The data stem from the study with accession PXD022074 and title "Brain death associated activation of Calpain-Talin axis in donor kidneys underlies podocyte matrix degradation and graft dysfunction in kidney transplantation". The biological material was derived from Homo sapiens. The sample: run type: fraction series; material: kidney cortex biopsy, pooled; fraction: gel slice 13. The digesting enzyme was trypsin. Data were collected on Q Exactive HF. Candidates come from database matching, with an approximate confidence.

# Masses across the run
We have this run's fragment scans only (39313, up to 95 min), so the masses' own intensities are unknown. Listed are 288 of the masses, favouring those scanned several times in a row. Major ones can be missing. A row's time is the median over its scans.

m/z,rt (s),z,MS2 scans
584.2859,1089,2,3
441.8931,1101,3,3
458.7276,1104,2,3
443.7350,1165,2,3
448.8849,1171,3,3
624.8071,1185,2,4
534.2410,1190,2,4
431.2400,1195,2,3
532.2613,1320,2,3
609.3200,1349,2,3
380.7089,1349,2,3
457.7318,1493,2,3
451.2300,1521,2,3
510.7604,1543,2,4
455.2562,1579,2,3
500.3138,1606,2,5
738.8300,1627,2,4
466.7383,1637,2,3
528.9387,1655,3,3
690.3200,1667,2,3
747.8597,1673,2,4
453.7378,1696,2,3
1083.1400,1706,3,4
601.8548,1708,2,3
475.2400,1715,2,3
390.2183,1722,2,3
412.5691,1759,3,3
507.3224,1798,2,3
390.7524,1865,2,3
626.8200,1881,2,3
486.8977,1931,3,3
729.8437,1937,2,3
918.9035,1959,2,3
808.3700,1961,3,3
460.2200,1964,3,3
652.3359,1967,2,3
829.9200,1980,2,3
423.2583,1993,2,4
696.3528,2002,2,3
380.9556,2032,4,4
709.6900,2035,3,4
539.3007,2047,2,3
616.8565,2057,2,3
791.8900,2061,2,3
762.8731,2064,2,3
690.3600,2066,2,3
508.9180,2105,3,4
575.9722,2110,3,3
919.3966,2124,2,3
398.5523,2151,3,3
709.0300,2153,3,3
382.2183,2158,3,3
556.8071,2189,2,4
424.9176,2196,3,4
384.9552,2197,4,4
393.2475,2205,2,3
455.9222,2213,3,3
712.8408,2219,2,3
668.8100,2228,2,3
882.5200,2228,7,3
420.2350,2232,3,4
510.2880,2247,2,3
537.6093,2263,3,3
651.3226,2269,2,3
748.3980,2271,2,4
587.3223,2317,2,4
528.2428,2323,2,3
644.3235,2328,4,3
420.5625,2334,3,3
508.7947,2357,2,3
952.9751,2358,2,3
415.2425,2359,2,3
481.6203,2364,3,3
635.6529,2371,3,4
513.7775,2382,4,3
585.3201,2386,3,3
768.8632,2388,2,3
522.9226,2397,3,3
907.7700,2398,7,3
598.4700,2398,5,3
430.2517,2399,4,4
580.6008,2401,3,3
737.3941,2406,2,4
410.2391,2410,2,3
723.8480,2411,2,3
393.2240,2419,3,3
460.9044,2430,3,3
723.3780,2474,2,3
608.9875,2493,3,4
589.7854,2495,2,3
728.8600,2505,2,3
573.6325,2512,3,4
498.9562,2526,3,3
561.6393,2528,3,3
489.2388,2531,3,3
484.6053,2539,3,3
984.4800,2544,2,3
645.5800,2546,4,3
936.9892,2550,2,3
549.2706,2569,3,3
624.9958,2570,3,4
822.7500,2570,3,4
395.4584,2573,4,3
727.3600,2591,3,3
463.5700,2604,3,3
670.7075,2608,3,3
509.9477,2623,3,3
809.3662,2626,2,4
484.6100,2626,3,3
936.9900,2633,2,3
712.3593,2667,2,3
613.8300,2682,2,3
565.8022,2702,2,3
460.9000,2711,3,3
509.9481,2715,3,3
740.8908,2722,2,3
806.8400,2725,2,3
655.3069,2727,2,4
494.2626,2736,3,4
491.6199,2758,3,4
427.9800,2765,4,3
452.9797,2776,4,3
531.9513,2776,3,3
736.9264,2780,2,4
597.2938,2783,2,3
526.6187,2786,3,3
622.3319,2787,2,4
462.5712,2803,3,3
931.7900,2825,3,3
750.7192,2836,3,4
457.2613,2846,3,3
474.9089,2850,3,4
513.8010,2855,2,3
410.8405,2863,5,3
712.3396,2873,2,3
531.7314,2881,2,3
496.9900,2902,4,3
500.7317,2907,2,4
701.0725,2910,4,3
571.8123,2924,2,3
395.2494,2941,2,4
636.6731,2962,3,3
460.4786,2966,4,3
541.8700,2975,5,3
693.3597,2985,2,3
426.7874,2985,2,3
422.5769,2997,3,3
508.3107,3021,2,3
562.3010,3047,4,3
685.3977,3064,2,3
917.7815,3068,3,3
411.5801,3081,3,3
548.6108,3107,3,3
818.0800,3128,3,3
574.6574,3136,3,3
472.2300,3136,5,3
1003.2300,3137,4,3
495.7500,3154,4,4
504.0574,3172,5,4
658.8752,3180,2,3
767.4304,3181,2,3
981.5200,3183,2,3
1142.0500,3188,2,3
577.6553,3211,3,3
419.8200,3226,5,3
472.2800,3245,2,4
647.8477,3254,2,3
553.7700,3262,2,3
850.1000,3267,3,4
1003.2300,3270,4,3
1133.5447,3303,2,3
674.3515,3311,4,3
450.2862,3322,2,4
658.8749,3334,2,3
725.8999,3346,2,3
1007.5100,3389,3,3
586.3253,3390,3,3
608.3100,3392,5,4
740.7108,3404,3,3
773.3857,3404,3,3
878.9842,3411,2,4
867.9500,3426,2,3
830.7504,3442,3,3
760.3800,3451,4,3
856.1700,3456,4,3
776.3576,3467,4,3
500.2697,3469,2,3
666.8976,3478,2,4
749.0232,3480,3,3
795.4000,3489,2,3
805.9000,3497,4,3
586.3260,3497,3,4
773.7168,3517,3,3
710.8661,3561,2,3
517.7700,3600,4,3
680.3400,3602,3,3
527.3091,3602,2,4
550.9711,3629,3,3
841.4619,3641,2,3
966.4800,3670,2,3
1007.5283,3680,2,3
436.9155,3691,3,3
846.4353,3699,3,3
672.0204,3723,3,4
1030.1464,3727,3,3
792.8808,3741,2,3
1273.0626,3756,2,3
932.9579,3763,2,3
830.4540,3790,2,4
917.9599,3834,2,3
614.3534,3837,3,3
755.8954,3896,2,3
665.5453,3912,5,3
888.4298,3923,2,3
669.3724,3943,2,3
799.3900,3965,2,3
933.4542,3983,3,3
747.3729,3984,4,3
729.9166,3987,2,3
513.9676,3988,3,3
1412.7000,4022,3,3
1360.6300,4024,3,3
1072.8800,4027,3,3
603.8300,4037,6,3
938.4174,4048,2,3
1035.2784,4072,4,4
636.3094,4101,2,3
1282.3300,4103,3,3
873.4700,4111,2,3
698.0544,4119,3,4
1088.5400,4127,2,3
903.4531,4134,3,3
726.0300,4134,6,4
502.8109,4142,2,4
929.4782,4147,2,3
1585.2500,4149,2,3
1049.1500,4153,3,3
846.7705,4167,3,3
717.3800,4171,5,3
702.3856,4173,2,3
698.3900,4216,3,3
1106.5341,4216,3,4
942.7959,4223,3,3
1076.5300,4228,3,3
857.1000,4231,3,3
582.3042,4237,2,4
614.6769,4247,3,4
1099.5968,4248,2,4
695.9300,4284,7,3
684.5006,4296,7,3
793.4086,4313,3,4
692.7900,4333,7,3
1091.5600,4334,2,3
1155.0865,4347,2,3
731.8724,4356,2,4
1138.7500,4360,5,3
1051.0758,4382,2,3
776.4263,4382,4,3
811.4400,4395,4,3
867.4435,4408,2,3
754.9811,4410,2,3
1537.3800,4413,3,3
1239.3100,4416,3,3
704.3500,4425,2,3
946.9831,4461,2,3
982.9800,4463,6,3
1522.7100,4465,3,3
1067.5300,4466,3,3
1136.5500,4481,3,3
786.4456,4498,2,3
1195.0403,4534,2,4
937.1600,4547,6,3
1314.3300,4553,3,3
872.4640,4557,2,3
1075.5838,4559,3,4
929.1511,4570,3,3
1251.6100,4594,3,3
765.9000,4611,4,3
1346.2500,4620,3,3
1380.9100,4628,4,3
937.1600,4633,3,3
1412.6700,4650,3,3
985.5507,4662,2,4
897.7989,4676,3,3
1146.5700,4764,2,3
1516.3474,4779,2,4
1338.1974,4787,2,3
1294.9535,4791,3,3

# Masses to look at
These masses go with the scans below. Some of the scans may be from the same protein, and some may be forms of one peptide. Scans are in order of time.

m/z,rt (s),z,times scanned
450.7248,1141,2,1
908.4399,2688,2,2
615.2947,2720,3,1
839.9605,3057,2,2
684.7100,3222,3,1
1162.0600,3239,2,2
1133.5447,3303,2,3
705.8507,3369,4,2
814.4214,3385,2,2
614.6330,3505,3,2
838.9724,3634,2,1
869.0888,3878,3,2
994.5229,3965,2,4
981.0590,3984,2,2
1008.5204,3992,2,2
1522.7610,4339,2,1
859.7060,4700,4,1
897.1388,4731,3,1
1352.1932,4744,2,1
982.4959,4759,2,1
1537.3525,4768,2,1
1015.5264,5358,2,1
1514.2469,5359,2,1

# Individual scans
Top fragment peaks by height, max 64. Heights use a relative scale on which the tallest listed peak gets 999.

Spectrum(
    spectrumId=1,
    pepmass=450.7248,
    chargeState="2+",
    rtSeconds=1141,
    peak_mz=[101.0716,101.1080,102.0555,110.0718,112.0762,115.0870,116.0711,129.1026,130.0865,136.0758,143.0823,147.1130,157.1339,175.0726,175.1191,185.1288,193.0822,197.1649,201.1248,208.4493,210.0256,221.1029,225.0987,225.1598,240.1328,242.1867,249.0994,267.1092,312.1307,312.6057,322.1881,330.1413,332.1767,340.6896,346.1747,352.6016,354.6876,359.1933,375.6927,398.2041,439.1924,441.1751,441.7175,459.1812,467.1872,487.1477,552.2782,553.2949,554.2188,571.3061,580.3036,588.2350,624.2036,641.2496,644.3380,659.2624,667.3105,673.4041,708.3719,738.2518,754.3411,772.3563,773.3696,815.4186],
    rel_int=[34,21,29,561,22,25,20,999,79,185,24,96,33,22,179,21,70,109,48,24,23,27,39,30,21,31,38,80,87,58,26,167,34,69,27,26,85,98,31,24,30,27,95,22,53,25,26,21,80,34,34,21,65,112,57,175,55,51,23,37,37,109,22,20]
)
Assignment: KLAEEHSS
Assignment confidence: 0.99
Source protein: ATP synthase F(1) complex subunit beta, mitochondrial (ATP5F1B, P06576)
Peak annotations: 101.1080 is a(1); 102.0555 is immonium E; 110.0718 is immonium H; 175.0726 is y(2)-H2O; 193.0822 is y(2); 225.1598 is b(2)-NH3; 242.1867 is b(2); 312.1307 is y(3)-H2O; 330.1413 is y(3); 346.1747 is b(6)-NH3++; 354.6876 is b(6)++; 398.2041 is b(7)++; 441.1751 is y(4)-H2O; 441.7175 is p-H2O++; 459.1812 is y(4); 467.1872 is internal AEEH; 553.2949 is b(5)-H2O; 571.3061 is b(5); 588.2350 is y(5); 641.2496 is y(6)-H2O; 659.2624 is y(6); 708.3719 is b(6); 754.3411 is y(7)-H2O; 772.3563 is y(7)

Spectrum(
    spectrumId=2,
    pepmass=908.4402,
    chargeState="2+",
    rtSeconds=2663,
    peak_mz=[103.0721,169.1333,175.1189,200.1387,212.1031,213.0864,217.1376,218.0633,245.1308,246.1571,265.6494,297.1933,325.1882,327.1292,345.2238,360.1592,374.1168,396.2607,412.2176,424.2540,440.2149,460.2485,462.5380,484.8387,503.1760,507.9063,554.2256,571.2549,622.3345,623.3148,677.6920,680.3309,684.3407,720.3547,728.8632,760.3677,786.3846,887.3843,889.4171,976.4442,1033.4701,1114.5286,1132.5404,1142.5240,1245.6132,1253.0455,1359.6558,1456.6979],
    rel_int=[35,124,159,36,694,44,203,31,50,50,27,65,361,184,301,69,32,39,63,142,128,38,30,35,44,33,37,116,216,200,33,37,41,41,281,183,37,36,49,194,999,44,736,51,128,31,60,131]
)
Assignment: IMDPNIVGSEHYDVAR
Assignment confidence: 0.99
Source protein: ATP synthase F(1) complex subunit beta, mitochondrial (ATP5F1B, P06576)
Peak annotations: 175.1189 is y(1); 212.1031 is internal PN; 213.0864 is internal DP; 217.1376 is a(2); 245.1308 is b(2); 246.1571 is y(2); 325.1882 is internal PNI; 327.1292 is internal DPN; 345.2238 is y(3); 360.1592 is b(3); 424.2540 is internal PNIV; 440.2149 is internal DPNI; 460.2485 is y(4); 554.2256 is b(5)-NH3; 571.2549 is b(5); 623.3148 is y(5); 680.3309 is y(12)++; 684.3407 is b(6); 720.3547 is y(13)-NH3++; 728.8632 is y(13)++; 760.3677 is y(6); 786.3846 is y(14)++; 889.4171 is y(7); 976.4442 is y(8); 1033.4701 is y(9); 1114.5286 is y(10)-H2O; 1132.5404 is y(10); 1245.6132 is y(11); 1359.6558 is y(12); 1456.6979 is y(13)

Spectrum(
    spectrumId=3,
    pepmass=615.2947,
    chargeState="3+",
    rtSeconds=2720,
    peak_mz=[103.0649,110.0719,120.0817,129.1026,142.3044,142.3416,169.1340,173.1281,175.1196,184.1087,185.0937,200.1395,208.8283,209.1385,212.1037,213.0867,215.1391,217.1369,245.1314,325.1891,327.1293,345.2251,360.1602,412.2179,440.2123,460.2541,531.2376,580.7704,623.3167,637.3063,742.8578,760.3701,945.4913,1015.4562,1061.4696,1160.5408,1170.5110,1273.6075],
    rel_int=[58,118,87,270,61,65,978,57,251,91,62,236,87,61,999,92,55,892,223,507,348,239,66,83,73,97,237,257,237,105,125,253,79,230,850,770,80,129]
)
Relative to scan 2, this peptide measures about 28.00 Da heavier. The peaks in common include that scan's b(2), b(3), y(1), y(3), y(4), y(5) and y(6). Shifted by that mass, divided by the ion's charge: scan 2's y(9) to 1061.4696, y(10) to 1160.5408, y(11) to 1273.6075, y(13)++ to 742.8578.
Assignment: IMDPNIVGS[+27.9949]EHYDVAR
Assignment confidence: 0.85
Source protein: ATP synthase F(1) complex subunit beta, mitochondrial (ATP5F1B, P06576)
Peak annotations: 110.0719 is immonium H; 175.1196 is y(1); 184.1087 is internal PN-CO; 185.0937 is internal DP-CO; 212.1037 is internal PN; 213.0867 is internal DP; 217.1369 is a(2); 245.1314 is b(2); 325.1891 is internal PNI; 327.1293 is internal DPN; 345.2251 is y(3); 360.1602 is b(3); 440.2123 is internal DPNI; 460.2541 is y(4); 531.2376 is y(9)++; 580.7704 is y(10)++; 623.3167 is y(5); 637.3063 is y(11)++; 742.8578 is y(13)++; 760.3701 is y(6); 1061.4696 is y(9); 1160.5408 is y(10); 1273.6075 is y(11)

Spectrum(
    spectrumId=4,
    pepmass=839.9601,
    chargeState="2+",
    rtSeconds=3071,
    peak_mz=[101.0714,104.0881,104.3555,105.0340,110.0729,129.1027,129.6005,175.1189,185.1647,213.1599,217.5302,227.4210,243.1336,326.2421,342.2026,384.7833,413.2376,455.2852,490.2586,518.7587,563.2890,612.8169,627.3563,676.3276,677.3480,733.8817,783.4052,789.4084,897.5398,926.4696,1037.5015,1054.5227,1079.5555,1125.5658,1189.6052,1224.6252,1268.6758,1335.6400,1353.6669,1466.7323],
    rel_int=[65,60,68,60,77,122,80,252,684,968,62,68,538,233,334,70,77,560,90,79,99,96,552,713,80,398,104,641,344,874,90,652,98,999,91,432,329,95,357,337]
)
Assignment: LVLEVAQHLGES[+27.9949]TVR
Assignment confidence: 0.65
Next best: LVLEVAQHLGEST[+27.9949]VR, probability 0.20
Source protein: ATP synthase F(1) complex subunit beta, mitochondrial (ATP5F1B, P06576)
Peak annotations for the leading candidate: 101.0714 is immonium Q; 110.0729 is immonium H; 175.1189 is y(1); 185.1647 is a(2); 213.1599 is b(2); 243.1336 is internal LE; 326.2421 is b(3); 342.2026 is internal VLE; 413.2376 is internal LEVA; 455.2852 is b(4); 490.2586 is y(4); 518.7587 is y(9)-H2O++; 563.2890 is y(10)++; 612.8169 is y(11)++; 676.3276 is y(6); 677.3480 is y(12)++; 733.8817 is y(13)++; 783.4052 is y(14)++; 789.4084 is y(7); 926.4696 is y(8); 1037.5015 is y(9)-NH3; 1054.5227 is y(9); 1125.5658 is y(10); 1224.6252 is y(11); 1335.6400 is y(12)-H2O; 1353.6669 is y(12); 1466.7323 is y(13)

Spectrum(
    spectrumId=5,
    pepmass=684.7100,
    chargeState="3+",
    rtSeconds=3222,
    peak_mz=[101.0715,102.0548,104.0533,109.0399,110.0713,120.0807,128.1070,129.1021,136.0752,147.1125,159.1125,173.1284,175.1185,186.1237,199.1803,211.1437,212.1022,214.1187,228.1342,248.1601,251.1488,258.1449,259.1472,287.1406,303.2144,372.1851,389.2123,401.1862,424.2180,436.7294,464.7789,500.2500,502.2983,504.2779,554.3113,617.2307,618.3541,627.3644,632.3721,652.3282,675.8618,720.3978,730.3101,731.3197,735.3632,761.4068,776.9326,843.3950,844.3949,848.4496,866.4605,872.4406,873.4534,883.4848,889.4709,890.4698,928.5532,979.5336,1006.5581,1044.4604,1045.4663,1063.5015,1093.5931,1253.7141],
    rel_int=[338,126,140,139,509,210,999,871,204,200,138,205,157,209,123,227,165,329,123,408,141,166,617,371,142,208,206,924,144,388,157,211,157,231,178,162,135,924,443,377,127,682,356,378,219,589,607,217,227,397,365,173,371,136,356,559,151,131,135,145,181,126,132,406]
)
Assignment: [+42.0106]-IMNVIGEPIDERGPIKTK
Assignment confidence: 0.35
Source protein: ATP synthase F(1) complex subunit beta, mitochondrial (ATP5F1B, P06576), if the peptide is right
Peak annotations: 102.0548 is immonium E; 104.0533 is immonium M; 128.1070 is a(1); 129.1021 is y(1)-H2O; 147.1125 is y(1); 248.1601 is y(2); 259.1472 is a(2); 287.1406 is b(2); 401.1862 is b(3); 464.7789 is y(8)++; 500.2500 is b(4); 618.3541 is y(11)-H2O++; 627.3644 is y(11)++; 720.3978 is y(13)++; 776.9326 is y(14)++; 883.4848 is y(16)++; 928.5532 is y(8); 1253.7141 is y(11)

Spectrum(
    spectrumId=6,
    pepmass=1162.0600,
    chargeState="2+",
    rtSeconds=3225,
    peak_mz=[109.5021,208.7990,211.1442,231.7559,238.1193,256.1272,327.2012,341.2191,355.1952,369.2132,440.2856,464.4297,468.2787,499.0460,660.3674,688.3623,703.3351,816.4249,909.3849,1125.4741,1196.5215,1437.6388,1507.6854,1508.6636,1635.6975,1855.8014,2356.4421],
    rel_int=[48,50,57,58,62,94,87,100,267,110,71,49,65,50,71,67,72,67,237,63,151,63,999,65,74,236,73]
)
Assignment: IPSAVGYQPTLATDMGTM[+57.0215]QER
Assignment confidence: 0.15
Next best: IPSAVGYQPTLATDM[+57.0215]GTMQER, probability 0.10; IPSAVGYQPTLATDMGTMQE[+57.0215]R, probability 0.10
Source protein: ATP synthase F(1) complex subunit beta, mitochondrial (ATP5F1B, P06576), if the peptide is right
Peak annotations for the leading candidate: 211.1442 is b(2); 238.1193 is internal PSA-H2O; 256.1272 is internal PSA; 341.2191 is a(4); 355.1952 is internal PSAV; 369.2132 is b(4); 440.2856 is a(5); 468.2787 is b(5); 660.3674 is a(7); 688.3623 is b(7); 816.4249 is b(8); 909.3849 is y(7); 1125.4741 is y(9); 1196.5215 is y(10); 1507.6854 is y(13); 1855.8014 is y(16)

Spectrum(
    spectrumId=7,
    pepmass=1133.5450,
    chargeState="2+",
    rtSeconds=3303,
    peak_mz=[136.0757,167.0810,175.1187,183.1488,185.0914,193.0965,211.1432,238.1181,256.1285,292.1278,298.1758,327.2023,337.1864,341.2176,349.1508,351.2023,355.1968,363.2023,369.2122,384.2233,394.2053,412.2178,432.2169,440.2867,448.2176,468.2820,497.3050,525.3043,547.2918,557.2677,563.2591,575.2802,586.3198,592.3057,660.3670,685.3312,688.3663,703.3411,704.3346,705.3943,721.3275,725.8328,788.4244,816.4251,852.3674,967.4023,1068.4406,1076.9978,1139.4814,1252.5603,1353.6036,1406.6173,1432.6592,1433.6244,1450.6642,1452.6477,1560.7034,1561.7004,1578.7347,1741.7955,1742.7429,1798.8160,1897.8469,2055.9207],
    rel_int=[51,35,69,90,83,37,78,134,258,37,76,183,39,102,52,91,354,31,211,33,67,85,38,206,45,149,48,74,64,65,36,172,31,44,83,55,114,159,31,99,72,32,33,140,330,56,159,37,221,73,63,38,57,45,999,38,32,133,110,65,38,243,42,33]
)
Assignment: IPSAVGYQPTLATDMGTMQER
Assignment confidence: 0.99
Source protein: ATP synthase F(1) complex subunit beta, mitochondrial (ATP5F1B, P06576)
Peak annotations: 136.0757 is immonium Y; 167.0810 is internal PS-H2O; 175.1187 is y(1); 183.1488 is a(2); 185.0914 is internal PS; 211.1432 is b(2); 238.1181 is internal PSA-H2O; 256.1285 is internal PSA; 292.1278 is internal YQ; 298.1758 is b(3); 341.2176 is a(4); 349.1508 is internal GYQ; 351.2023 is b(4)-H2O; 355.1968 is internal PSAV; 369.2122 is b(4); 412.2178 is internal PSAVG; 432.2169 is y(3); 440.2867 is a(5); 448.2176 is internal VGYQ; 468.2820 is b(5); 497.3050 is a(6); 525.3043 is b(6); 563.2591 is y(4); 575.2802 is internal PSAVGY; 660.3670 is a(7); 688.3663 is b(7); 721.3275 is y(6); 725.8328 is y(13)++; 788.4244 is a(8); 816.4251 is b(8); 852.3674 is y(7); 967.4023 is y(8); 1068.4406 is y(9); 1076.9978 is y(20)++; 1139.4814 is y(10); 1252.5603 is y(11); 1353.6036 is y(12); 1432.6592 is y(13)-H2O; 1433.6244 is y(13)-NH3; 1450.6642 is y(13); 1560.7034 is y(14)-H2O; 1561.7004 is y(14)-NH3; 1578.7347 is y(14); 1741.7955 is y(15); 1798.8160 is y(16); 1897.8469 is y(17); 2055.9207 is y(19)

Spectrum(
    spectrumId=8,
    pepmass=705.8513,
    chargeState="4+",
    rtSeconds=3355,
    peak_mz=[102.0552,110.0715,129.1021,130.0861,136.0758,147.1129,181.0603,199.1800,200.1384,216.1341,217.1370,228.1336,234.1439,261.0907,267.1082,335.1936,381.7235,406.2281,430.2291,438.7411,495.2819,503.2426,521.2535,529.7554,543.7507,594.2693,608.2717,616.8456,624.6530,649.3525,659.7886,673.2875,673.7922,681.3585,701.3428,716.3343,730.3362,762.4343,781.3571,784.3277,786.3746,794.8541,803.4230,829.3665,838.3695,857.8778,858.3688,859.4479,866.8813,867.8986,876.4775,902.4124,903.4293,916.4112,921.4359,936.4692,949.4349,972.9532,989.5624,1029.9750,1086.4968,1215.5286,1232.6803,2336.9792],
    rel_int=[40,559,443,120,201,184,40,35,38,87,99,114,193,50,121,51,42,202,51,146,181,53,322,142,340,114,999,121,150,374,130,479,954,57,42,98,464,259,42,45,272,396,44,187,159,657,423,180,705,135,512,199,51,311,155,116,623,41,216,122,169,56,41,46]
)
Assignment: TREGNDLYHEMIESGVINLKDATSK
Assignment confidence: 0.99
Source protein: ATP synthase F(1) complex subunit beta, mitochondrial (ATP5F1B, P06576)
Peak annotations: 102.0552 is immonium E; 110.0715 is immonium H; 129.1021 is y(1)-H2O; 130.0861 is y(1)-NH3; 136.0758 is immonium Y; 147.1129 is y(1); 200.1384 is internal IN-CO; 216.1341 is y(2)-H2O; 228.1336 is internal IN; 234.1439 is y(2); 261.0907 is internal EM; 267.1082 is internal HE; 335.1936 is y(3); 381.7235 is y(7)++; 406.2281 is y(4); 430.2291 is y(8)-NH3++; 438.7411 is y(8)++; 495.2819 is y(9)++; 503.2426 is y(5)-H2O; 521.2535 is y(5); 543.7507 is b(9)++; 608.2717 is b(10)++; 616.8456 is y(12)++; 624.6530 is y(17)+++; 649.3525 is y(6); 673.2875 is b(6); 673.7922 is b(11)++; 681.3585 is y(13)++; 701.3428 is p-H2O++++; 730.3362 is b(12)++; 762.4343 is y(7); 786.3746 is b(7); 794.8541 is b(13)++; 803.4230 is y(15)++; 829.3665 is b(14)-H2O++; 838.3695 is b(14)++; 857.8778 is b(15)-H2O++; 858.3688 is b(15)-NH3++; 859.4479 is y(8)-NH3; 866.8813 is b(15)++; 876.4775 is y(8); 916.4112 is b(16)++; 921.4359 is a(8); 936.4692 is y(17)++; 949.4349 is b(8); 972.9532 is b(17)++; 989.5624 is y(9); 1029.9750 is b(18)++; 1086.4968 is b(9); 1215.5286 is b(10); 1232.6803 is y(12)

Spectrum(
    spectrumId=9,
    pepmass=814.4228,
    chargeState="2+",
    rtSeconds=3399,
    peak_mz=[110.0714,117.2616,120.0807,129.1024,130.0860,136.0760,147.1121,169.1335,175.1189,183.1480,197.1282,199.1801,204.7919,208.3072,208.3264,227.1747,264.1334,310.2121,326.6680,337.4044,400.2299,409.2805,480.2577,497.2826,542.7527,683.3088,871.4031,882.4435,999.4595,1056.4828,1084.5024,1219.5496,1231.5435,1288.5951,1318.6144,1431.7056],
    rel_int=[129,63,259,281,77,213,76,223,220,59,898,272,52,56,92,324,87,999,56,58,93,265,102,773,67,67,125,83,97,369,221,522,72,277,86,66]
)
Assignment: [+26.0157]-VALVYGQMNEPPGAR
Assignment confidence: 0.85
Source protein: ATP synthase F(1) complex subunit beta, mitochondrial (ATP5F1B, P06576)
Peak annotations: 136.0760 is immonium Y; 169.1335 is a(2); 175.1189 is y(1); 197.1282 is b(2); 310.2121 is b(3); 400.2299 is y(4); 409.2805 is b(4); 480.2577 is y(5)-NH3; 497.2826 is y(5); 871.4031 is y(8); 999.4595 is y(9); 1056.4828 is y(10); 1219.5496 is y(11); 1318.6144 is y(12); 1431.7056 is y(13)

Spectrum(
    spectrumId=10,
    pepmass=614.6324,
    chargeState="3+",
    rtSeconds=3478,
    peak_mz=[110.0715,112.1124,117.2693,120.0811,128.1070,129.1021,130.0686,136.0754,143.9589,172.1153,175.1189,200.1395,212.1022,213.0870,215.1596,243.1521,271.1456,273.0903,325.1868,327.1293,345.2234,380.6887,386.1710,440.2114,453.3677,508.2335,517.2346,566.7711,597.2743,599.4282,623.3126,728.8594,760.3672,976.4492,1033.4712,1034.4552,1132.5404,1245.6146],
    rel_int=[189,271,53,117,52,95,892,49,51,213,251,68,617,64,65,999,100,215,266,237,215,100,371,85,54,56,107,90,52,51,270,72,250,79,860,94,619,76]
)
Against scan 2, the neutral mass is about 26.01 Da heavier. Shared peaks include scan 2's y(3), y(5), y(6), y(8), y(9), y(10), y(11) and y(13)++. Moved by the same mass: scan 2's b(2) to 271.1456, b(3) to 386.1710, b(5) to 597.2743.
Assignment: [+26.0157]-IMDPNIVGSEHYDVAR
Assignment confidence: 0.90
Source protein: ATP synthase F(1) complex subunit beta, mitochondrial (ATP5F1B, P06576)
Peak annotations: 110.0715 is immonium H; 112.1124 is a(1); 136.0754 is immonium Y; 175.1189 is y(1); 212.1022 is internal PN; 213.0870 is internal DP; 243.1521 is a(2); 271.1456 is b(2); 325.1868 is internal PNI; 327.1293 is internal DPN; 345.2234 is y(3); 380.6887 is y(6)++; 386.1710 is b(3); 440.2114 is internal DPNI; 508.2335 is y(9)-H2O++; 517.2346 is y(9)++; 566.7711 is y(10)++; 597.2743 is b(5); 623.3126 is y(5); 728.8594 is y(13)++; 760.3672 is y(6); 976.4492 is y(8); 1033.4712 is y(9); 1132.5404 is y(10); 1245.6146 is y(11)

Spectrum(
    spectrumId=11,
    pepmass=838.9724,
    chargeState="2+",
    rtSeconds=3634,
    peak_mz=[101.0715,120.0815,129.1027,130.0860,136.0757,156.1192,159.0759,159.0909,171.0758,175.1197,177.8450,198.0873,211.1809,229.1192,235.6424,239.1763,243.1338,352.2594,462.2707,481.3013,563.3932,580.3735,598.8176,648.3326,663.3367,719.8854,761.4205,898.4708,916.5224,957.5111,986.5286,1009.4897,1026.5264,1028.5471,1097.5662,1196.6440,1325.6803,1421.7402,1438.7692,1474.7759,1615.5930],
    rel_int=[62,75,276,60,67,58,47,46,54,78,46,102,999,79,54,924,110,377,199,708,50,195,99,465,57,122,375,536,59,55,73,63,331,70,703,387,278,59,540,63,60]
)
Assignment: [+26.0157]-LVLEVAQHLGESTVR
Assignment confidence: 0.85
Source protein: ATP synthase F(1) complex subunit beta, mitochondrial (ATP5F1B, P06576)
Peak annotations: 101.0715 is immonium Q; 175.1197 is y(1); 211.1809 is a(2); 229.1192 is internal EV; 239.1763 is b(2); 243.1338 is internal LE; 352.2594 is b(3); 462.2707 is y(4); 481.3013 is b(4); 580.3735 is b(5); 598.8176 is y(11)++; 648.3326 is y(6); 663.3367 is y(12)++; 719.8854 is y(13)++; 761.4205 is y(7); 898.4708 is y(8); 916.5224 is b(8); 1009.4897 is y(9)-NH3; 1026.5264 is y(9); 1097.5662 is y(10); 1196.6440 is y(11); 1325.6803 is y(12); 1421.7402 is y(13)-NH3; 1438.7692 is y(13)

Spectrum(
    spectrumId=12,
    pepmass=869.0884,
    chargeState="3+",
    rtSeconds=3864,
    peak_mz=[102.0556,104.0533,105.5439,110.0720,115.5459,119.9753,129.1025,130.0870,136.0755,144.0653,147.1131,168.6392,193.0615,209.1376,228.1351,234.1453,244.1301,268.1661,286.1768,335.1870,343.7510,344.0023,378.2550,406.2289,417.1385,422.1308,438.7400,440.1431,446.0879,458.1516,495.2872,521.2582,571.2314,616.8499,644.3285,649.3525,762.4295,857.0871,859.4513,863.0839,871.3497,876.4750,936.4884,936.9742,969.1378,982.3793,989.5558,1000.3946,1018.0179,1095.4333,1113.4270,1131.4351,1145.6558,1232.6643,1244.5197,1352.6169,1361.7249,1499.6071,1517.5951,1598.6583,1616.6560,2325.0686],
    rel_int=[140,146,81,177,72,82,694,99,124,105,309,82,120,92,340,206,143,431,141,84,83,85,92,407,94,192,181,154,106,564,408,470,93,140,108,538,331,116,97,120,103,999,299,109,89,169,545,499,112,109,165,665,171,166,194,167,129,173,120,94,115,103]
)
Compared with scan 8, the neutral mass is about 215.13 Da lighter. Shared peaks include that scan's y(7), y(8), y(8)++, y(9), y(9)++, y(12), y(12)++ and y(17)++. Moved by the same mass: scan 8's b(6) to 458.1516 (b(4) here), b(7) to 571.2314 (b(5) here), b(9) to 871.3497 (b(7) here), b(10) to 1000.3946 (b(8) here).
Assignment: [+42.0106]-EGNDLYHEMIESGVINLKDATSK
Assignment confidence: 0.80
Source protein: ATP synthase F(1) complex subunit beta, mitochondrial (ATP5F1B, P06576), if the peptide is right
Peak annotations: 102.0556 is immonium E; 104.0533 is immonium M; 110.0720 is immonium H; 129.1025 is y(1)-H2O; 130.0870 is y(1)-NH3; 136.0755 is immonium Y; 144.0653 is a(1); 147.1131 is y(1); 228.1351 is internal IN; 234.1453 is y(2); 244.1301 is internal KD; 335.1870 is y(3); 406.2289 is y(4); 438.7400 is y(8)++; 440.1431 is b(4)-H2O; 458.1516 is b(4); 495.2872 is y(9)++; 521.2582 is y(5); 571.2314 is b(5); 616.8499 is y(12)++; 649.3525 is y(6); 762.4295 is y(7); 859.4513 is y(8)-NH3; 863.0839 is p-H2O+++; 871.3497 is b(7); 876.4750 is y(8); 936.4884 is y(17)++; 982.3793 is b(8)-H2O; 989.5558 is y(9); 1000.3946 is b(8); 1018.0179 is y(18)++; 1113.4270 is b(9)-H2O; 1131.4351 is b(9); 1145.6558 is y(11); 1232.6643 is y(12); 1244.5197 is b(10); 1361.7249 is y(13); 1499.6071 is b(13)-H2O; 1517.5951 is b(13); 1598.6583 is b(14)-H2O

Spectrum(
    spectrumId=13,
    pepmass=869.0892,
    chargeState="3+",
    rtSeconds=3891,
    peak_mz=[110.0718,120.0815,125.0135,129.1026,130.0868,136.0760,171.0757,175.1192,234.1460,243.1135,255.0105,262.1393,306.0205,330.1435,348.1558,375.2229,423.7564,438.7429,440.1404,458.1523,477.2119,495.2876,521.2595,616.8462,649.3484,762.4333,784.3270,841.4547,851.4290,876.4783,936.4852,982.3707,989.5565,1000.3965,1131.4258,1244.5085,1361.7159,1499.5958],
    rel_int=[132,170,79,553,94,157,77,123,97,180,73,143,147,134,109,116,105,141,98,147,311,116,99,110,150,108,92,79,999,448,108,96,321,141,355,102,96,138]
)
Compared with scan 8, the neutral mass is about 215.13 Da lighter. The peaks in common include scan 8's y(6), y(7), y(8), y(8)++, y(9), y(9)++, y(12)++ and y(17)++. Shifted by that mass: scan 8's b(6) to 458.1523 (b(4) here), b(10) to 1000.3965 (b(8) here).
Assignment: [+42.0106]-EGNDLYHEMIESGVINLKDATSK
Assignment confidence: 0.85
Source protein: ATP synthase F(1) complex subunit beta, mitochondrial (ATP5F1B, P06576)
Peak annotations: 110.0718 is immonium H; 129.1026 is y(1)-H2O; 130.0868 is y(1)-NH3; 136.0760 is immonium Y; 234.1460 is y(2); 438.7429 is y(8)++; 440.1404 is b(4)-H2O; 458.1523 is b(4); 495.2876 is y(9)++; 521.2595 is y(5); 616.8462 is y(12)++; 649.3484 is y(6); 762.4333 is y(7); 876.4783 is y(8); 936.4852 is y(17)++; 982.3707 is b(8)-H2O; 989.5565 is y(9); 1000.3965 is b(8); 1131.4258 is b(9); 1244.5085 is b(10); 1361.7159 is y(13); 1499.5958 is b(13)-H2O

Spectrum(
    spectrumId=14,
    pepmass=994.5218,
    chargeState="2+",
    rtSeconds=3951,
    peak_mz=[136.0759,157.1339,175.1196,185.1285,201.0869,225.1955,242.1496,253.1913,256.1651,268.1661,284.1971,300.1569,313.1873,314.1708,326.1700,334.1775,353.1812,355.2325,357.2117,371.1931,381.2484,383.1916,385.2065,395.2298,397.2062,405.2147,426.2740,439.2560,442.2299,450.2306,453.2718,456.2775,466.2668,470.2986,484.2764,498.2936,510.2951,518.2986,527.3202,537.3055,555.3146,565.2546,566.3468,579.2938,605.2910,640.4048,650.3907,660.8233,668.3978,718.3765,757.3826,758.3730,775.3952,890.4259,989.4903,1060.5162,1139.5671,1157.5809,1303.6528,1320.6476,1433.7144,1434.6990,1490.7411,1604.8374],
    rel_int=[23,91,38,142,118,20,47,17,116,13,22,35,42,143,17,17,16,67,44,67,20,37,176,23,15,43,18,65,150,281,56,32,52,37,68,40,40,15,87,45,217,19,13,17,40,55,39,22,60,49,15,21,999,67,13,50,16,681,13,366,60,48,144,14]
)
Assignment: AIAELGIYPAVDPLDSTSR
Assignment confidence: 0.99
Source protein: ATP synthase F(1) complex subunit beta, mitochondrial (ATP5F1B, P06576)
Peak annotations: 136.0759 is immonium Y; 157.1339 is a(2); 175.1196 is y(1); 185.1285 is b(2); 201.0869 is internal AE; 256.1651 is b(3); 268.1661 is internal PAV; 284.1971 is internal LGI; 300.1569 is internal ELG; 314.1708 is internal IAE; 326.1700 is internal DPL; 334.1775 is internal GIY; 357.2117 is a(4); 371.1931 is internal AELG; 383.1916 is internal PAVD; 385.2065 is b(4); 450.2306 is y(4); 470.2986 is a(5); 498.2936 is b(5); 527.3202 is a(6); 537.3055 is b(6)-H2O; 555.3146 is b(6); 565.2546 is y(5); 579.2938 is y(11)++; 640.4048 is a(7); 650.3907 is b(7)-H2O; 660.8233 is y(12)++; 668.3978 is b(7); 757.3826 is y(7)-H2O; 758.3730 is y(7)-NH3; 775.3952 is y(7); 890.4259 is y(8); 989.4903 is y(9); 1060.5162 is y(10); 1139.5671 is y(11)-H2O; 1157.5809 is y(11); 1320.6476 is y(12); 1433.7144 is y(13); 1490.7411 is y(14)

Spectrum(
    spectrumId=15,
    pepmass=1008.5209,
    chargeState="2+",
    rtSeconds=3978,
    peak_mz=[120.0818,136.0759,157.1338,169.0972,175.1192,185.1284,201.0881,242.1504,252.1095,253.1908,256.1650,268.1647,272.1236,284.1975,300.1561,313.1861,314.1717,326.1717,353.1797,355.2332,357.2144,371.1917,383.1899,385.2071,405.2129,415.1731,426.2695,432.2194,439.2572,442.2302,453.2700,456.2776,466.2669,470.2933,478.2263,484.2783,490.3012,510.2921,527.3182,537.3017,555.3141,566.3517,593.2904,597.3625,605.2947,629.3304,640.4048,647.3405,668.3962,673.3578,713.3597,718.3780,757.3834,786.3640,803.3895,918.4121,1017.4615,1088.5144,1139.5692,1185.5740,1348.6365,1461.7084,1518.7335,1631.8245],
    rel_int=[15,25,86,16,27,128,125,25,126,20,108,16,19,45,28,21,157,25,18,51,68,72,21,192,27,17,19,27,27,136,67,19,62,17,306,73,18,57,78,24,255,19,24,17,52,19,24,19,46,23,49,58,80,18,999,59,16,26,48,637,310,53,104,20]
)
Assignment: AIAELGIYPAVDPLDSTS[+27.9949]R
Assignment confidence: 0.40
Next best: AIAELGIYPAVDPLDS[+27.9949]TSR, probability 0.35; AIAELGIYPAVDPLDST[+27.9949]SR, probability 0.10
Source protein: ATP synthase F(1) complex subunit beta, mitochondrial (ATP5F1B, P06576)
Peak annotations for the leading candidate: 136.0759 is immonium Y; 157.1338 is a(2); 169.0972 is internal PA; 175.1192 is y(1); 185.1284 is b(2); 201.0881 is internal AE; 256.1650 is b(3); 268.1647 is internal PAV; 284.1975 is internal LGI; 300.1561 is internal ELG; 314.1717 is internal IAE; 326.1717 is internal DPL; 357.2144 is a(4); 371.1917 is internal AELG; 383.1899 is internal PAVD; 385.2071 is b(4); 478.2263 is y(4); 527.3182 is a(6); 537.3017 is b(6)-H2O; 555.3141 is b(6); 593.2904 is y(11)++; 640.4048 is a(7); 668.3962 is b(7); 786.3640 is y(7)-NH3; 803.3895 is y(7); 918.4121 is y(8); 1088.5144 is y(10); 1185.5740 is y(11); 1348.6365 is y(12); 1461.7084 is y(13); 1518.7335 is y(14); 1631.8245 is y(15)

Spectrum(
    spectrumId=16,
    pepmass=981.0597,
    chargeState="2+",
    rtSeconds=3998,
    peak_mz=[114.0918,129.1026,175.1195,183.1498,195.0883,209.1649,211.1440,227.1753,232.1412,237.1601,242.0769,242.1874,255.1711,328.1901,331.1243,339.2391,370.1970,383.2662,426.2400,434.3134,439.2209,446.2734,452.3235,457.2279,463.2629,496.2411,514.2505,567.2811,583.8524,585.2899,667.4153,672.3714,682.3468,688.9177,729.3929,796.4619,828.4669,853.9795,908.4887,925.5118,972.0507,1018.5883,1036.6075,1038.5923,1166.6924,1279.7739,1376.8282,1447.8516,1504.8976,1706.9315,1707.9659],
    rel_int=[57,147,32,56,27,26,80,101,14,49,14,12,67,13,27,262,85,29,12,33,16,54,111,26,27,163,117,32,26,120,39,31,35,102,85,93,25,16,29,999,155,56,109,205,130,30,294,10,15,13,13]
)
Assignment: [+42.0106]-VLDSGAPIKIPVGPETLGR
Assignment confidence: 0.85
Source protein: ATP synthase F(1) complex subunit beta, mitochondrial (ATP5F1B, P06576)
Peak annotations: 114.0918 is a(1); 175.1195 is y(1); 183.1498 is internal PI-CO; 211.1440 is internal PI; 227.1753 is a(2); 232.1412 is y(2); 237.1601 is b(2)-H2O; 242.1874 is internal IK; 255.1711 is b(2); 331.1243 is internal DSGA; 339.2391 is internal PIK; 370.1970 is b(3); 439.2209 is b(4)-H2O; 446.2734 is y(4); 452.3235 is internal PIKI; 457.2279 is b(4); 463.2629 is y(9)++; 496.2411 is b(5)-H2O; 514.2505 is b(5); 567.2811 is b(6)-H2O; 583.8524 is y(11)++; 585.2899 is b(6); 672.3714 is y(6); 682.3468 is b(7); 688.9177 is y(13)++; 729.3929 is y(7); 796.4619 is y(16)++; 828.4669 is y(8); 853.9795 is y(17)++; 908.4887 is y(9)-NH3; 925.5118 is y(9); 972.0507 is p-H2O++; 1018.5883 is b(10)-H2O; 1036.6075 is b(10); 1038.5923 is y(10); 1166.6924 is y(11); 1279.7739 is y(12); 1376.8282 is y(13); 1447.8516 is y(14); 1504.8976 is y(15); 1706.9315 is y(17)

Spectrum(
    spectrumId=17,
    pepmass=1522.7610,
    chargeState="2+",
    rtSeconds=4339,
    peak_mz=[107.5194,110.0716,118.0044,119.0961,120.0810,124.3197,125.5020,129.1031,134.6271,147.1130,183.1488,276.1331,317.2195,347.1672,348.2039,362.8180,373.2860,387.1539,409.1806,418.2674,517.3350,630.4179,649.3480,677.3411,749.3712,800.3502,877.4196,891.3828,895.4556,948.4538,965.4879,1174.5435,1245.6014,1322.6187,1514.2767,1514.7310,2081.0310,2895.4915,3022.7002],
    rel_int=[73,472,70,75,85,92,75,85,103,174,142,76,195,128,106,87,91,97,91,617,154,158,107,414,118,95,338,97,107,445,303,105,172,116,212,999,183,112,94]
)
Assignment: QFAPIHAEAPEFMEMSVEQEILVTGIK
Assignment confidence: 0.90
Source protein: ATP synthase F(1) complex subunit beta, mitochondrial (ATP5F1B, P06576)
Peak annotations: 110.0716 is immonium H; 120.0810 is immonium F; 129.1031 is y(1)-H2O; 147.1130 is y(1); 276.1331 is b(2); 317.2195 is y(3); 347.1672 is b(3); 348.2039 is internal PIH; 387.1539 is internal EQE; 409.1806 is internal HAEA; 418.2674 is y(4); 517.3350 is y(5); 630.4179 is y(6); 677.3411 is b(6)-NH3; 877.4196 is b(8)-NH3; 948.4538 is b(9)-NH3; 965.4879 is b(9); 1174.5435 is b(11)-NH3

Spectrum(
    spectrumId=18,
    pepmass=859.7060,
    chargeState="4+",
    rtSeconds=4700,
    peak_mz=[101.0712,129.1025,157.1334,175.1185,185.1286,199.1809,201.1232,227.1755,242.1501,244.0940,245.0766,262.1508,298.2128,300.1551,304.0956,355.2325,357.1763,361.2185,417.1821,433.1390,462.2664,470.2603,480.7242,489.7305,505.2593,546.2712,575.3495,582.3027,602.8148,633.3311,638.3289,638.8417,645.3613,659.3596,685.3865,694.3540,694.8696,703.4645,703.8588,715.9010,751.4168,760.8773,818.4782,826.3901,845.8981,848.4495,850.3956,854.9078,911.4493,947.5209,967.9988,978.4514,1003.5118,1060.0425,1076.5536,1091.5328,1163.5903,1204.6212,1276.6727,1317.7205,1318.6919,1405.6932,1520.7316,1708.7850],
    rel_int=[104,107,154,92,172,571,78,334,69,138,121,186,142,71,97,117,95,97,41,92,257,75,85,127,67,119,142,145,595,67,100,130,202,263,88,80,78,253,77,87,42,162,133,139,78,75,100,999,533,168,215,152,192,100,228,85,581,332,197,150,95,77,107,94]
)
Assignment: ILQDYKSLQDIIAILGMDELSEEDKLTVSR
Assignment confidence: 0.99
Source protein: ATP synthase F(1) complex subunit beta, mitochondrial (ATP5F1B, P06576)
Peak annotations: 101.0712 is immonium Q; 157.1334 is internal IA-CO; 175.1185 is y(1); 185.1286 is internal IA; 199.1809 is a(2); 201.1232 is internal SL; 227.1755 is b(2); 242.1501 is internal LQ; 244.0940 is internal QD; 245.0766 is internal DE; 262.1508 is y(2); 298.2128 is internal IIA; 304.0956 is internal GMD; 355.2325 is b(3); 357.1763 is internal LQD; 361.2185 is y(3); 417.1821 is internal LGMD; 433.1390 is internal GMDE; 462.2664 is y(4); 470.2603 is b(4); 575.3495 is y(5); 582.3027 is y(10)++; 602.8148 is b(10)++; 633.3311 is b(5); 638.8417 is y(11)++; 659.3596 is b(11)++; 694.3540 is y(12)-H2O++; 715.9010 is b(12)++; 751.4168 is b(13)++; 760.8773 is y(13)++; 818.4782 is y(7); 826.3901 is y(14)++; 845.8981 is y(15)-H2O++; 848.4495 is b(7); 854.9078 is y(15)++; 911.4493 is y(16)++; 947.5209 is y(8); 967.9988 is y(17)++; 1003.5118 is y(18)++; 1060.0425 is y(19)++; 1076.5536 is y(9); 1163.5903 is y(10); 1204.6212 is b(10); 1276.6727 is y(11); 1317.7205 is b(11); 1405.6932 is y(12); 1520.7316 is y(13); 1708.7850 is y(15)

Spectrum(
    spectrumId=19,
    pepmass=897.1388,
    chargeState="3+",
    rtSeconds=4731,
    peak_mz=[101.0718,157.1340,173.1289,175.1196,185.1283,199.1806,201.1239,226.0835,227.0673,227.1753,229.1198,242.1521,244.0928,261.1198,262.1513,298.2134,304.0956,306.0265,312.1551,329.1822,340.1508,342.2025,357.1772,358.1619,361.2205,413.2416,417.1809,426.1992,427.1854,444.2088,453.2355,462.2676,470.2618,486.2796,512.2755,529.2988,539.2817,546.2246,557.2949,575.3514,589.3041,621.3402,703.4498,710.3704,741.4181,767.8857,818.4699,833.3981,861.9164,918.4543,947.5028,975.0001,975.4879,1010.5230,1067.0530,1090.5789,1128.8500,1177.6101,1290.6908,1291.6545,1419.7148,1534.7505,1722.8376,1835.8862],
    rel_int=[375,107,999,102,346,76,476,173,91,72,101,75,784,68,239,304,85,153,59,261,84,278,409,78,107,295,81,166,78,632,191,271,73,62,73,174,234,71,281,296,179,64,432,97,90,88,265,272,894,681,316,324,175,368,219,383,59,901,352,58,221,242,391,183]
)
Against scan 18, this peptide measures about 746.40 Da lighter. Shared peaks include scan 18's y(1), y(2), y(3), y(4), y(5), y(7) and y(8).
Assignment: SLQDIIAILGMDELSE[+14.0157]EDKLTVSR
Assignment confidence: 0.80
Next best: SLQDIIAILGMDELSEE[+14.0157]DKLTVSR, probability 0.05
Source protein: ATP synthase F(1) complex subunit beta, mitochondrial (ATP5F1B, P06576)
Peak annotations for the leading candidate: 101.0718 is immonium Q; 157.1340 is internal IA-CO; 173.1289 is a(2); 175.1196 is y(1); 185.1283 is internal IA; 199.1806 is internal II-CO; 201.1239 is b(2); 227.1753 is internal II; 229.1198 is internal DI; 242.1521 is internal LQ; 244.0928 is internal QD; 262.1513 is y(2); 298.2134 is internal IIA; 304.0956 is internal GMD; 312.1551 is b(3)-NH3; 329.1822 is b(3); 340.1508 is internal DEL-H2O; 342.2025 is internal DII; 357.1772 is internal LQD; 358.1619 is internal DEL; 361.2205 is y(3); 413.2416 is internal DIIA; 417.1809 is internal LGMD; 426.1992 is b(4)-H2O; 427.1854 is b(4)-NH3; 444.2088 is b(4); 462.2676 is y(4); 470.2618 is internal LQDI; 529.2988 is a(5); 539.2817 is b(5)-H2O; 557.2949 is b(5); 575.3514 is y(5); 589.3041 is y(10)++; 703.4498 is y(6); 710.3704 is y(12)++; 741.4181 is b(7); 767.8857 is y(13)++; 818.4699 is y(7); 833.3981 is y(14)++; 861.9164 is y(15)++; 918.4543 is y(16)++; 947.5028 is y(8); 975.0001 is y(17)++; 1010.5230 is y(18)++; 1067.0530 is y(19)++; 1090.5789 is y(9); 1177.6101 is y(10); 1290.6908 is y(11); 1419.7148 is y(12); 1534.7505 is y(13); 1722.8376 is y(15); 1835.8862 is y(16)

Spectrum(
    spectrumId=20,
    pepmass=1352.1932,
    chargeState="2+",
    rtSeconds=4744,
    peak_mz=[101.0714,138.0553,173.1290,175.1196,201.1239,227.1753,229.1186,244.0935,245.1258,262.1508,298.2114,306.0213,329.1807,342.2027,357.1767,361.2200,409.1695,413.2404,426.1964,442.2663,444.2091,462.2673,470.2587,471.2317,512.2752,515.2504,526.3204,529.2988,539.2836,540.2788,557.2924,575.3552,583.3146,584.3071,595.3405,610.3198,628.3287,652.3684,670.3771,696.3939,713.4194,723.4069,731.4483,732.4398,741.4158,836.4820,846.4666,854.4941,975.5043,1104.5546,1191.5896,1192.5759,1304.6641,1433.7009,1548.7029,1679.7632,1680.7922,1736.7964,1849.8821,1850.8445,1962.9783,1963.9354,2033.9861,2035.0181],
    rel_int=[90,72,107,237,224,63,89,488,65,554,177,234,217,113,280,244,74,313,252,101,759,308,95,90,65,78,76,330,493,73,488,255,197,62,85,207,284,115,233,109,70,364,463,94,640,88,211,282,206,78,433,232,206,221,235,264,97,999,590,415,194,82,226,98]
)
Compared with scan 18, the neutral mass is about 732.42 Da lighter. Shared peaks include that scan's y(1), y(2), y(3), y(4) and y(5).
Assignment: SLQDIIAILGMDELSEEDK[+27.9949]LTVSR
Assignment confidence: 0.90
Source protein: ATP synthase F(1) complex subunit beta, mitochondrial (ATP5F1B, P06576)
Peak annotations: 101.0714 is immonium Q; 173.1290 is a(2); 175.1196 is y(1); 201.1239 is b(2); 227.1753 is internal II; 229.1186 is internal DI; 244.0935 is internal QD; 245.1258 is y(2)-NH3; 262.1508 is y(2); 298.2114 is internal IIA; 329.1807 is b(3); 342.2027 is internal DII; 357.1767 is internal LQD; 361.2200 is y(3); 413.2404 is internal DIIA; 426.1964 is b(4)-H2O; 444.2091 is b(4); 462.2673 is y(4); 470.2587 is internal LQDI; 529.2988 is a(5); 539.2836 is b(5)-H2O; 557.2924 is b(5); 575.3552 is y(5); 652.3684 is b(6)-H2O; 670.3771 is b(6); 713.4194 is y(6)-H2O; 723.4069 is b(7)-H2O; 731.4483 is y(6); 741.4158 is b(7); 836.4820 is b(8)-H2O; 846.4666 is y(7); 854.4941 is b(8); 975.5043 is y(8); 1104.5546 is y(9); 1191.5896 is y(10); 1304.6641 is y(11); 1433.7009 is y(12); 1679.7632 is y(14); 1736.7964 is y(15); 1849.8821 is y(16); 1962.9783 is y(17); 2033.9861 is y(18)

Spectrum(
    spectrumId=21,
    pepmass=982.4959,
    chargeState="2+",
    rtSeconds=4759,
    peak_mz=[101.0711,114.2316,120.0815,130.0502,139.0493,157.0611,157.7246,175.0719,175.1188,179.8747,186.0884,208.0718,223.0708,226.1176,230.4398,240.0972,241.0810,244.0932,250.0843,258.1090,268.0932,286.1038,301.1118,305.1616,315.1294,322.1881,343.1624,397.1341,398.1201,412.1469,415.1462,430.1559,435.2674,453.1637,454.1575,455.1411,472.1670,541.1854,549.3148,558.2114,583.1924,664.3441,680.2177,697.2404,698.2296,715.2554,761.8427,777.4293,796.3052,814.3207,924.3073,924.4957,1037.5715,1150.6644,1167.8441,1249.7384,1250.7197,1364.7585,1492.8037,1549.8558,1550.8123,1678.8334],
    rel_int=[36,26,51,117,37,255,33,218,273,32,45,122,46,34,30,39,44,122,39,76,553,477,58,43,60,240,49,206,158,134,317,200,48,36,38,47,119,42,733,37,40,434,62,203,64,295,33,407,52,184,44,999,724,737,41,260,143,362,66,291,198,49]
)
Assignment: [+42.0106]-DQEGQDVLLFIDNIFR
Assignment confidence: 0.25
Source protein: ATP synthase F(1) complex subunit beta, mitochondrial (ATP5F1B, P06576), if the peptide is right
Peak annotations: 101.0711 is immonium Q; 120.0815 is immonium F; 130.0502 is a(1); 175.1188 is y(1); 186.0884 is internal GQ; 244.0932 is internal QD; 258.1090 is a(2); 268.0932 is b(2)-H2O; 286.1038 is b(2); 301.1118 is internal GQD; 305.1616 is y(2)-NH3; 315.1294 is internal QEG; 322.1881 is y(2); 343.1624 is internal QDV; 397.1341 is b(3)-H2O; 398.1201 is b(3)-NH3; 415.1462 is b(3); 430.1559 is internal EGQD; 435.2674 is y(3); 454.1575 is b(4)-H2O; 455.1411 is b(4)-NH3; 472.1670 is b(4); 549.3148 is y(4); 583.1924 is b(5)-NH3; 664.3441 is y(5); 697.2404 is b(6)-H2O; 698.2296 is b(6)-NH3; 715.2554 is b(6); 777.4293 is y(6); 796.3052 is b(7)-H2O; 814.3207 is b(7); 924.4957 is y(7); 1037.5715 is y(8); 1150.6644 is y(9); 1249.7384 is y(10); 1364.7585 is y(11); 1492.8037 is y(12); 1549.8558 is y(13)

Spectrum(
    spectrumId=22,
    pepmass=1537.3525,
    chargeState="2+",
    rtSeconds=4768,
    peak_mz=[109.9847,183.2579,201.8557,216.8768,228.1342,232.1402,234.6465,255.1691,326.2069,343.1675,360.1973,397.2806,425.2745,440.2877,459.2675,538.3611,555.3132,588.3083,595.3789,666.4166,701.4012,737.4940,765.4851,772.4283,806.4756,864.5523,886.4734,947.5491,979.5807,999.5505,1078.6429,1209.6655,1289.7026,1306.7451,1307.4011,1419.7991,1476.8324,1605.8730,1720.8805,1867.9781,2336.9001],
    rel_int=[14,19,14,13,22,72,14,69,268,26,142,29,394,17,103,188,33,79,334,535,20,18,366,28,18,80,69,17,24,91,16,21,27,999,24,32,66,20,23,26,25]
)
Assignment: [+42.0106]-IVAVIGAVVDVQFDEGLPPILNALEVQGR
Assignment confidence: 0.90
Source protein: ATP synthase F(1) complex subunit beta, mitochondrial (ATP5F1B, P06576)
Peak annotations: 228.1342 is internal VQ; 232.1402 is y(2); 255.1691 is b(2); 326.2069 is b(3); 343.1675 is y(3)-NH3; 360.1973 is y(3); 397.2806 is a(4); 425.2745 is b(4); 459.2675 is y(4); 538.3611 is b(5); 588.3083 is y(5); 595.3789 is b(6); 666.4166 is b(7); 737.4940 is a(8); 765.4851 is b(8); 772.4283 is y(7); 864.5523 is b(9); 886.4734 is y(8); 979.5807 is b(10); 999.5505 is y(9); 1078.6429 is b(11); 1289.7026 is y(12)-NH3; 1306.7451 is y(12); 1476.8324 is y(14); 1605.8730 is y(15); 1867.9781 is y(17)

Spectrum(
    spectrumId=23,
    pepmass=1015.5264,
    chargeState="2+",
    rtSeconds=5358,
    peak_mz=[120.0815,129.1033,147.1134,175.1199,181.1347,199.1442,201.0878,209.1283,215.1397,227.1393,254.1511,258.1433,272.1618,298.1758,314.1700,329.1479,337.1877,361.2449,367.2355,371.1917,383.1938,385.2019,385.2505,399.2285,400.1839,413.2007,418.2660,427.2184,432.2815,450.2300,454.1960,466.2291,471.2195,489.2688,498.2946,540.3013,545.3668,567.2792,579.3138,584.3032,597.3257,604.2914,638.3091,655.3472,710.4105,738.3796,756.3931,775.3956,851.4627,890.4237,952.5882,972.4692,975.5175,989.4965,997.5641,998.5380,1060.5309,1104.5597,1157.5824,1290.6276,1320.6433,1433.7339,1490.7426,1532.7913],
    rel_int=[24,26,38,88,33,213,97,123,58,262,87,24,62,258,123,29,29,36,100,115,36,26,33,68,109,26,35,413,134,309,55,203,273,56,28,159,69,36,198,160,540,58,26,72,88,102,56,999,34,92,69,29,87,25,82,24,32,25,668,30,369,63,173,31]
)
Relative to scan 14, the neutral mass is about 42.01 Da heavier. Shared peaks include that scan's y(7), y(8), y(9), y(10), y(11), y(12), y(13) and y(14). Moved by the same mass: scan 14's b(2) to 227.1393, b(3) to 298.1758, b(4) to 427.2184, b(5) to 540.3013, b(6) to 597.3257.
Assignment: [+42.0106]-AIAELGIYPAVDPLDSTSR
Assignment confidence: 0.90
Source protein: ATP synthase F(1) complex subunit beta, mitochondrial (ATP5F1B, P06576)
Peak annotations: 175.1199 is y(1); 199.1442 is a(2); 201.0878 is internal AE; 209.1283 is b(2)-H2O; 227.1393 is b(2); 298.1758 is b(3); 314.1700 is internal IAE; 371.1917 is internal AELG; 383.1938 is internal PAVD; 413.2007 is internal PLDS; 427.2184 is b(4); 450.2300 is y(4); 540.3013 is b(5); 579.3138 is b(6)-H2O; 597.3257 is b(6); 710.4105 is b(7); 775.3956 is y(7); 890.4237 is y(8); 972.4692 is y(9)-NH3; 989.4965 is y(9); 1060.5309 is y(10); 1157.5824 is y(11); 1320.6433 is y(12); 1433.7339 is y(13); 1490.7426 is y(14)

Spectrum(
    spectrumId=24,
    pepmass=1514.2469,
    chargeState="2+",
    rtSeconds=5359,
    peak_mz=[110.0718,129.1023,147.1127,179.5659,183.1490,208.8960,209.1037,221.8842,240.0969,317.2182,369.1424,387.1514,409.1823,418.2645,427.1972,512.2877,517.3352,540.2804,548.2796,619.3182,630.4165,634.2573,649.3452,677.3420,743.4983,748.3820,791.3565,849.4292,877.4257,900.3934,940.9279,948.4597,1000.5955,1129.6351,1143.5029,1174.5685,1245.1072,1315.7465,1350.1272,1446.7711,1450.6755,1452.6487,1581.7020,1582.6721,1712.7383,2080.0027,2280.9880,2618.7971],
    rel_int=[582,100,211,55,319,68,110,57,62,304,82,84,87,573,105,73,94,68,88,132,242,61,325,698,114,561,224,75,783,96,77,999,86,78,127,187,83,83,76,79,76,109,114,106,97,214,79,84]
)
Against scan 17, the neutral mass is about 17.03 Da lighter. Recurring here: scan 17's y(1), y(3), y(4), y(5) and y(6). Moved by the same mass: that scan's b(9) to 948.4597.
Assignment: [-17.0265]-QFAPIHAEAPEFMEMSVEQEILVTGIK
Assignment confidence: 0.98
Source protein: ATP synthase F(1) complex subunit beta, mitochondrial (ATP5F1B, P06576)
Peak annotations: 110.0718 is immonium H; 129.1023 is y(1)-H2O; 147.1127 is y(1); 209.1037 is internal HA; 317.2182 is y(3); 369.1424 is internal EQE-H2O; 387.1514 is internal EQE; 409.1823 is b(4)-H2O; 418.2645 is y(4); 427.1972 is b(4); 512.2877 is a(5); 517.3352 is y(5); 540.2804 is b(5); 548.2796 is internal PIHAE; 619.3182 is internal PIHAEA; 630.4165 is y(6); 634.2573 is internal PEFME; 649.3452 is a(6); 677.3420 is b(6); 743.4983 is y(7); 748.3820 is b(7); 791.3565 is b(14)++; 849.4292 is a(8); 877.4257 is b(8); 900.3934 is b(16)++; 940.9279 is b(17)-H2O++; 948.4597 is b(9); 1000.5955 is y(9); 1129.6351 is y(10); 1174.5685 is b(11); 1315.7465 is y(12); 1446.7711 is y(13); 1452.6487 is b(13); 1581.7020 is b(14); 1712.7383 is b(15); 2080.0027 is y(18)

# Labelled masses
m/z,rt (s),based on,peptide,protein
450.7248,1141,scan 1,KLAEEHSS,ATP5F1B
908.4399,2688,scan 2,IMDPNIVGSEHYDVAR,ATP5F1B
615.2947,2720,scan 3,IMDPNIVGS[+27.9949]EHYDVAR,ATP5F1B
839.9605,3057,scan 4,LVLEVAQHLGES[+27.9949]TVR (site uncertain),ATP5F1B
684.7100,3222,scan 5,[+42.0106]-IMNVIGEPIDERGPIKTK (only a guess),"ATP5F1B, if the peptide is right"
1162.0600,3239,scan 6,IPSAVGYQPTLATDMGTM[+57.0215]QER (only a guess),"ATP5F1B, if the peptide is right"
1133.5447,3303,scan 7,IPSAVGYQPTLATDMGTMQER,ATP5F1B
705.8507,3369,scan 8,TREGNDLYHEMIESGVINLKDATSK,ATP5F1B
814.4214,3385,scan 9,[+26.0157]-VALVYGQMNEPPGAR,ATP5F1B
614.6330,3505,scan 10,[+26.0157]-IMDPNIVGSEHYDVAR,ATP5F1B
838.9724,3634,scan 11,[+26.0157]-LVLEVAQHLGESTVR,ATP5F1B
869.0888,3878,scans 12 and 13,[+42.0106]-EGNDLYHEMIESGVINLKDATSK,ATP5F1B
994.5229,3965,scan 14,AIAELGIYPAVDPLDSTSR,ATP5F1B
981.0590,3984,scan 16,[+42.0106]-VLDSGAPIKIPVGPETLGR,ATP5F1B
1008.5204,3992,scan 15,AIAELGIYPAVDPLDSTS[+27.9949]R (site uncertain),ATP5F1B
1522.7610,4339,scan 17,QFAPIHAEAPEFMEMSVEQEILVTGIK,ATP5F1B
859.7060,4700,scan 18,ILQDYKSLQDIIAILGMDELSEEDKLTVSR,ATP5F1B
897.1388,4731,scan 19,SLQDIIAILGMDELSE[+14.0157]EDKLTVSR (site uncertain),ATP5F1B
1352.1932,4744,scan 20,SLQDIIAILGMDELSEEDK[+27.9949]LTVSR,ATP5F1B
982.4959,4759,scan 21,[+42.0106]-DQEGQDVLLFIDNIFR (only a guess),"ATP5F1B, if the peptide is right"
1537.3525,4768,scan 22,[+42.0106]-IVAVIGAVVDVQFDEGLPPILNALEVQGR,ATP5F1B
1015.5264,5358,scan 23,[+42.0106]-AIAELGIYPAVDPLDSTSR,ATP5F1B
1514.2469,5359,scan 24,[-17.0265]-QFAPIHAEAPEFMEMSVEQEILVTGIK,ATP5F1B

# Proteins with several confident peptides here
- Scans 1, 2, 3, 4, 7, 8, 9, 10, 11, 13, 14, 15, 16, 17, 18, 19, 20, 22, 23 and 24: 13 peptides of ATP synthase F(1) complex subunit beta, mitochondrial (ATP5F1B, P06576). These scans cover residues 63-91, 95-109, 125-143, 162-188, 240-279, 325-345, 388-422, 427-456 and 522-529 of its 529 residues. Scans 5, 6, 12 and 21 may belong here too.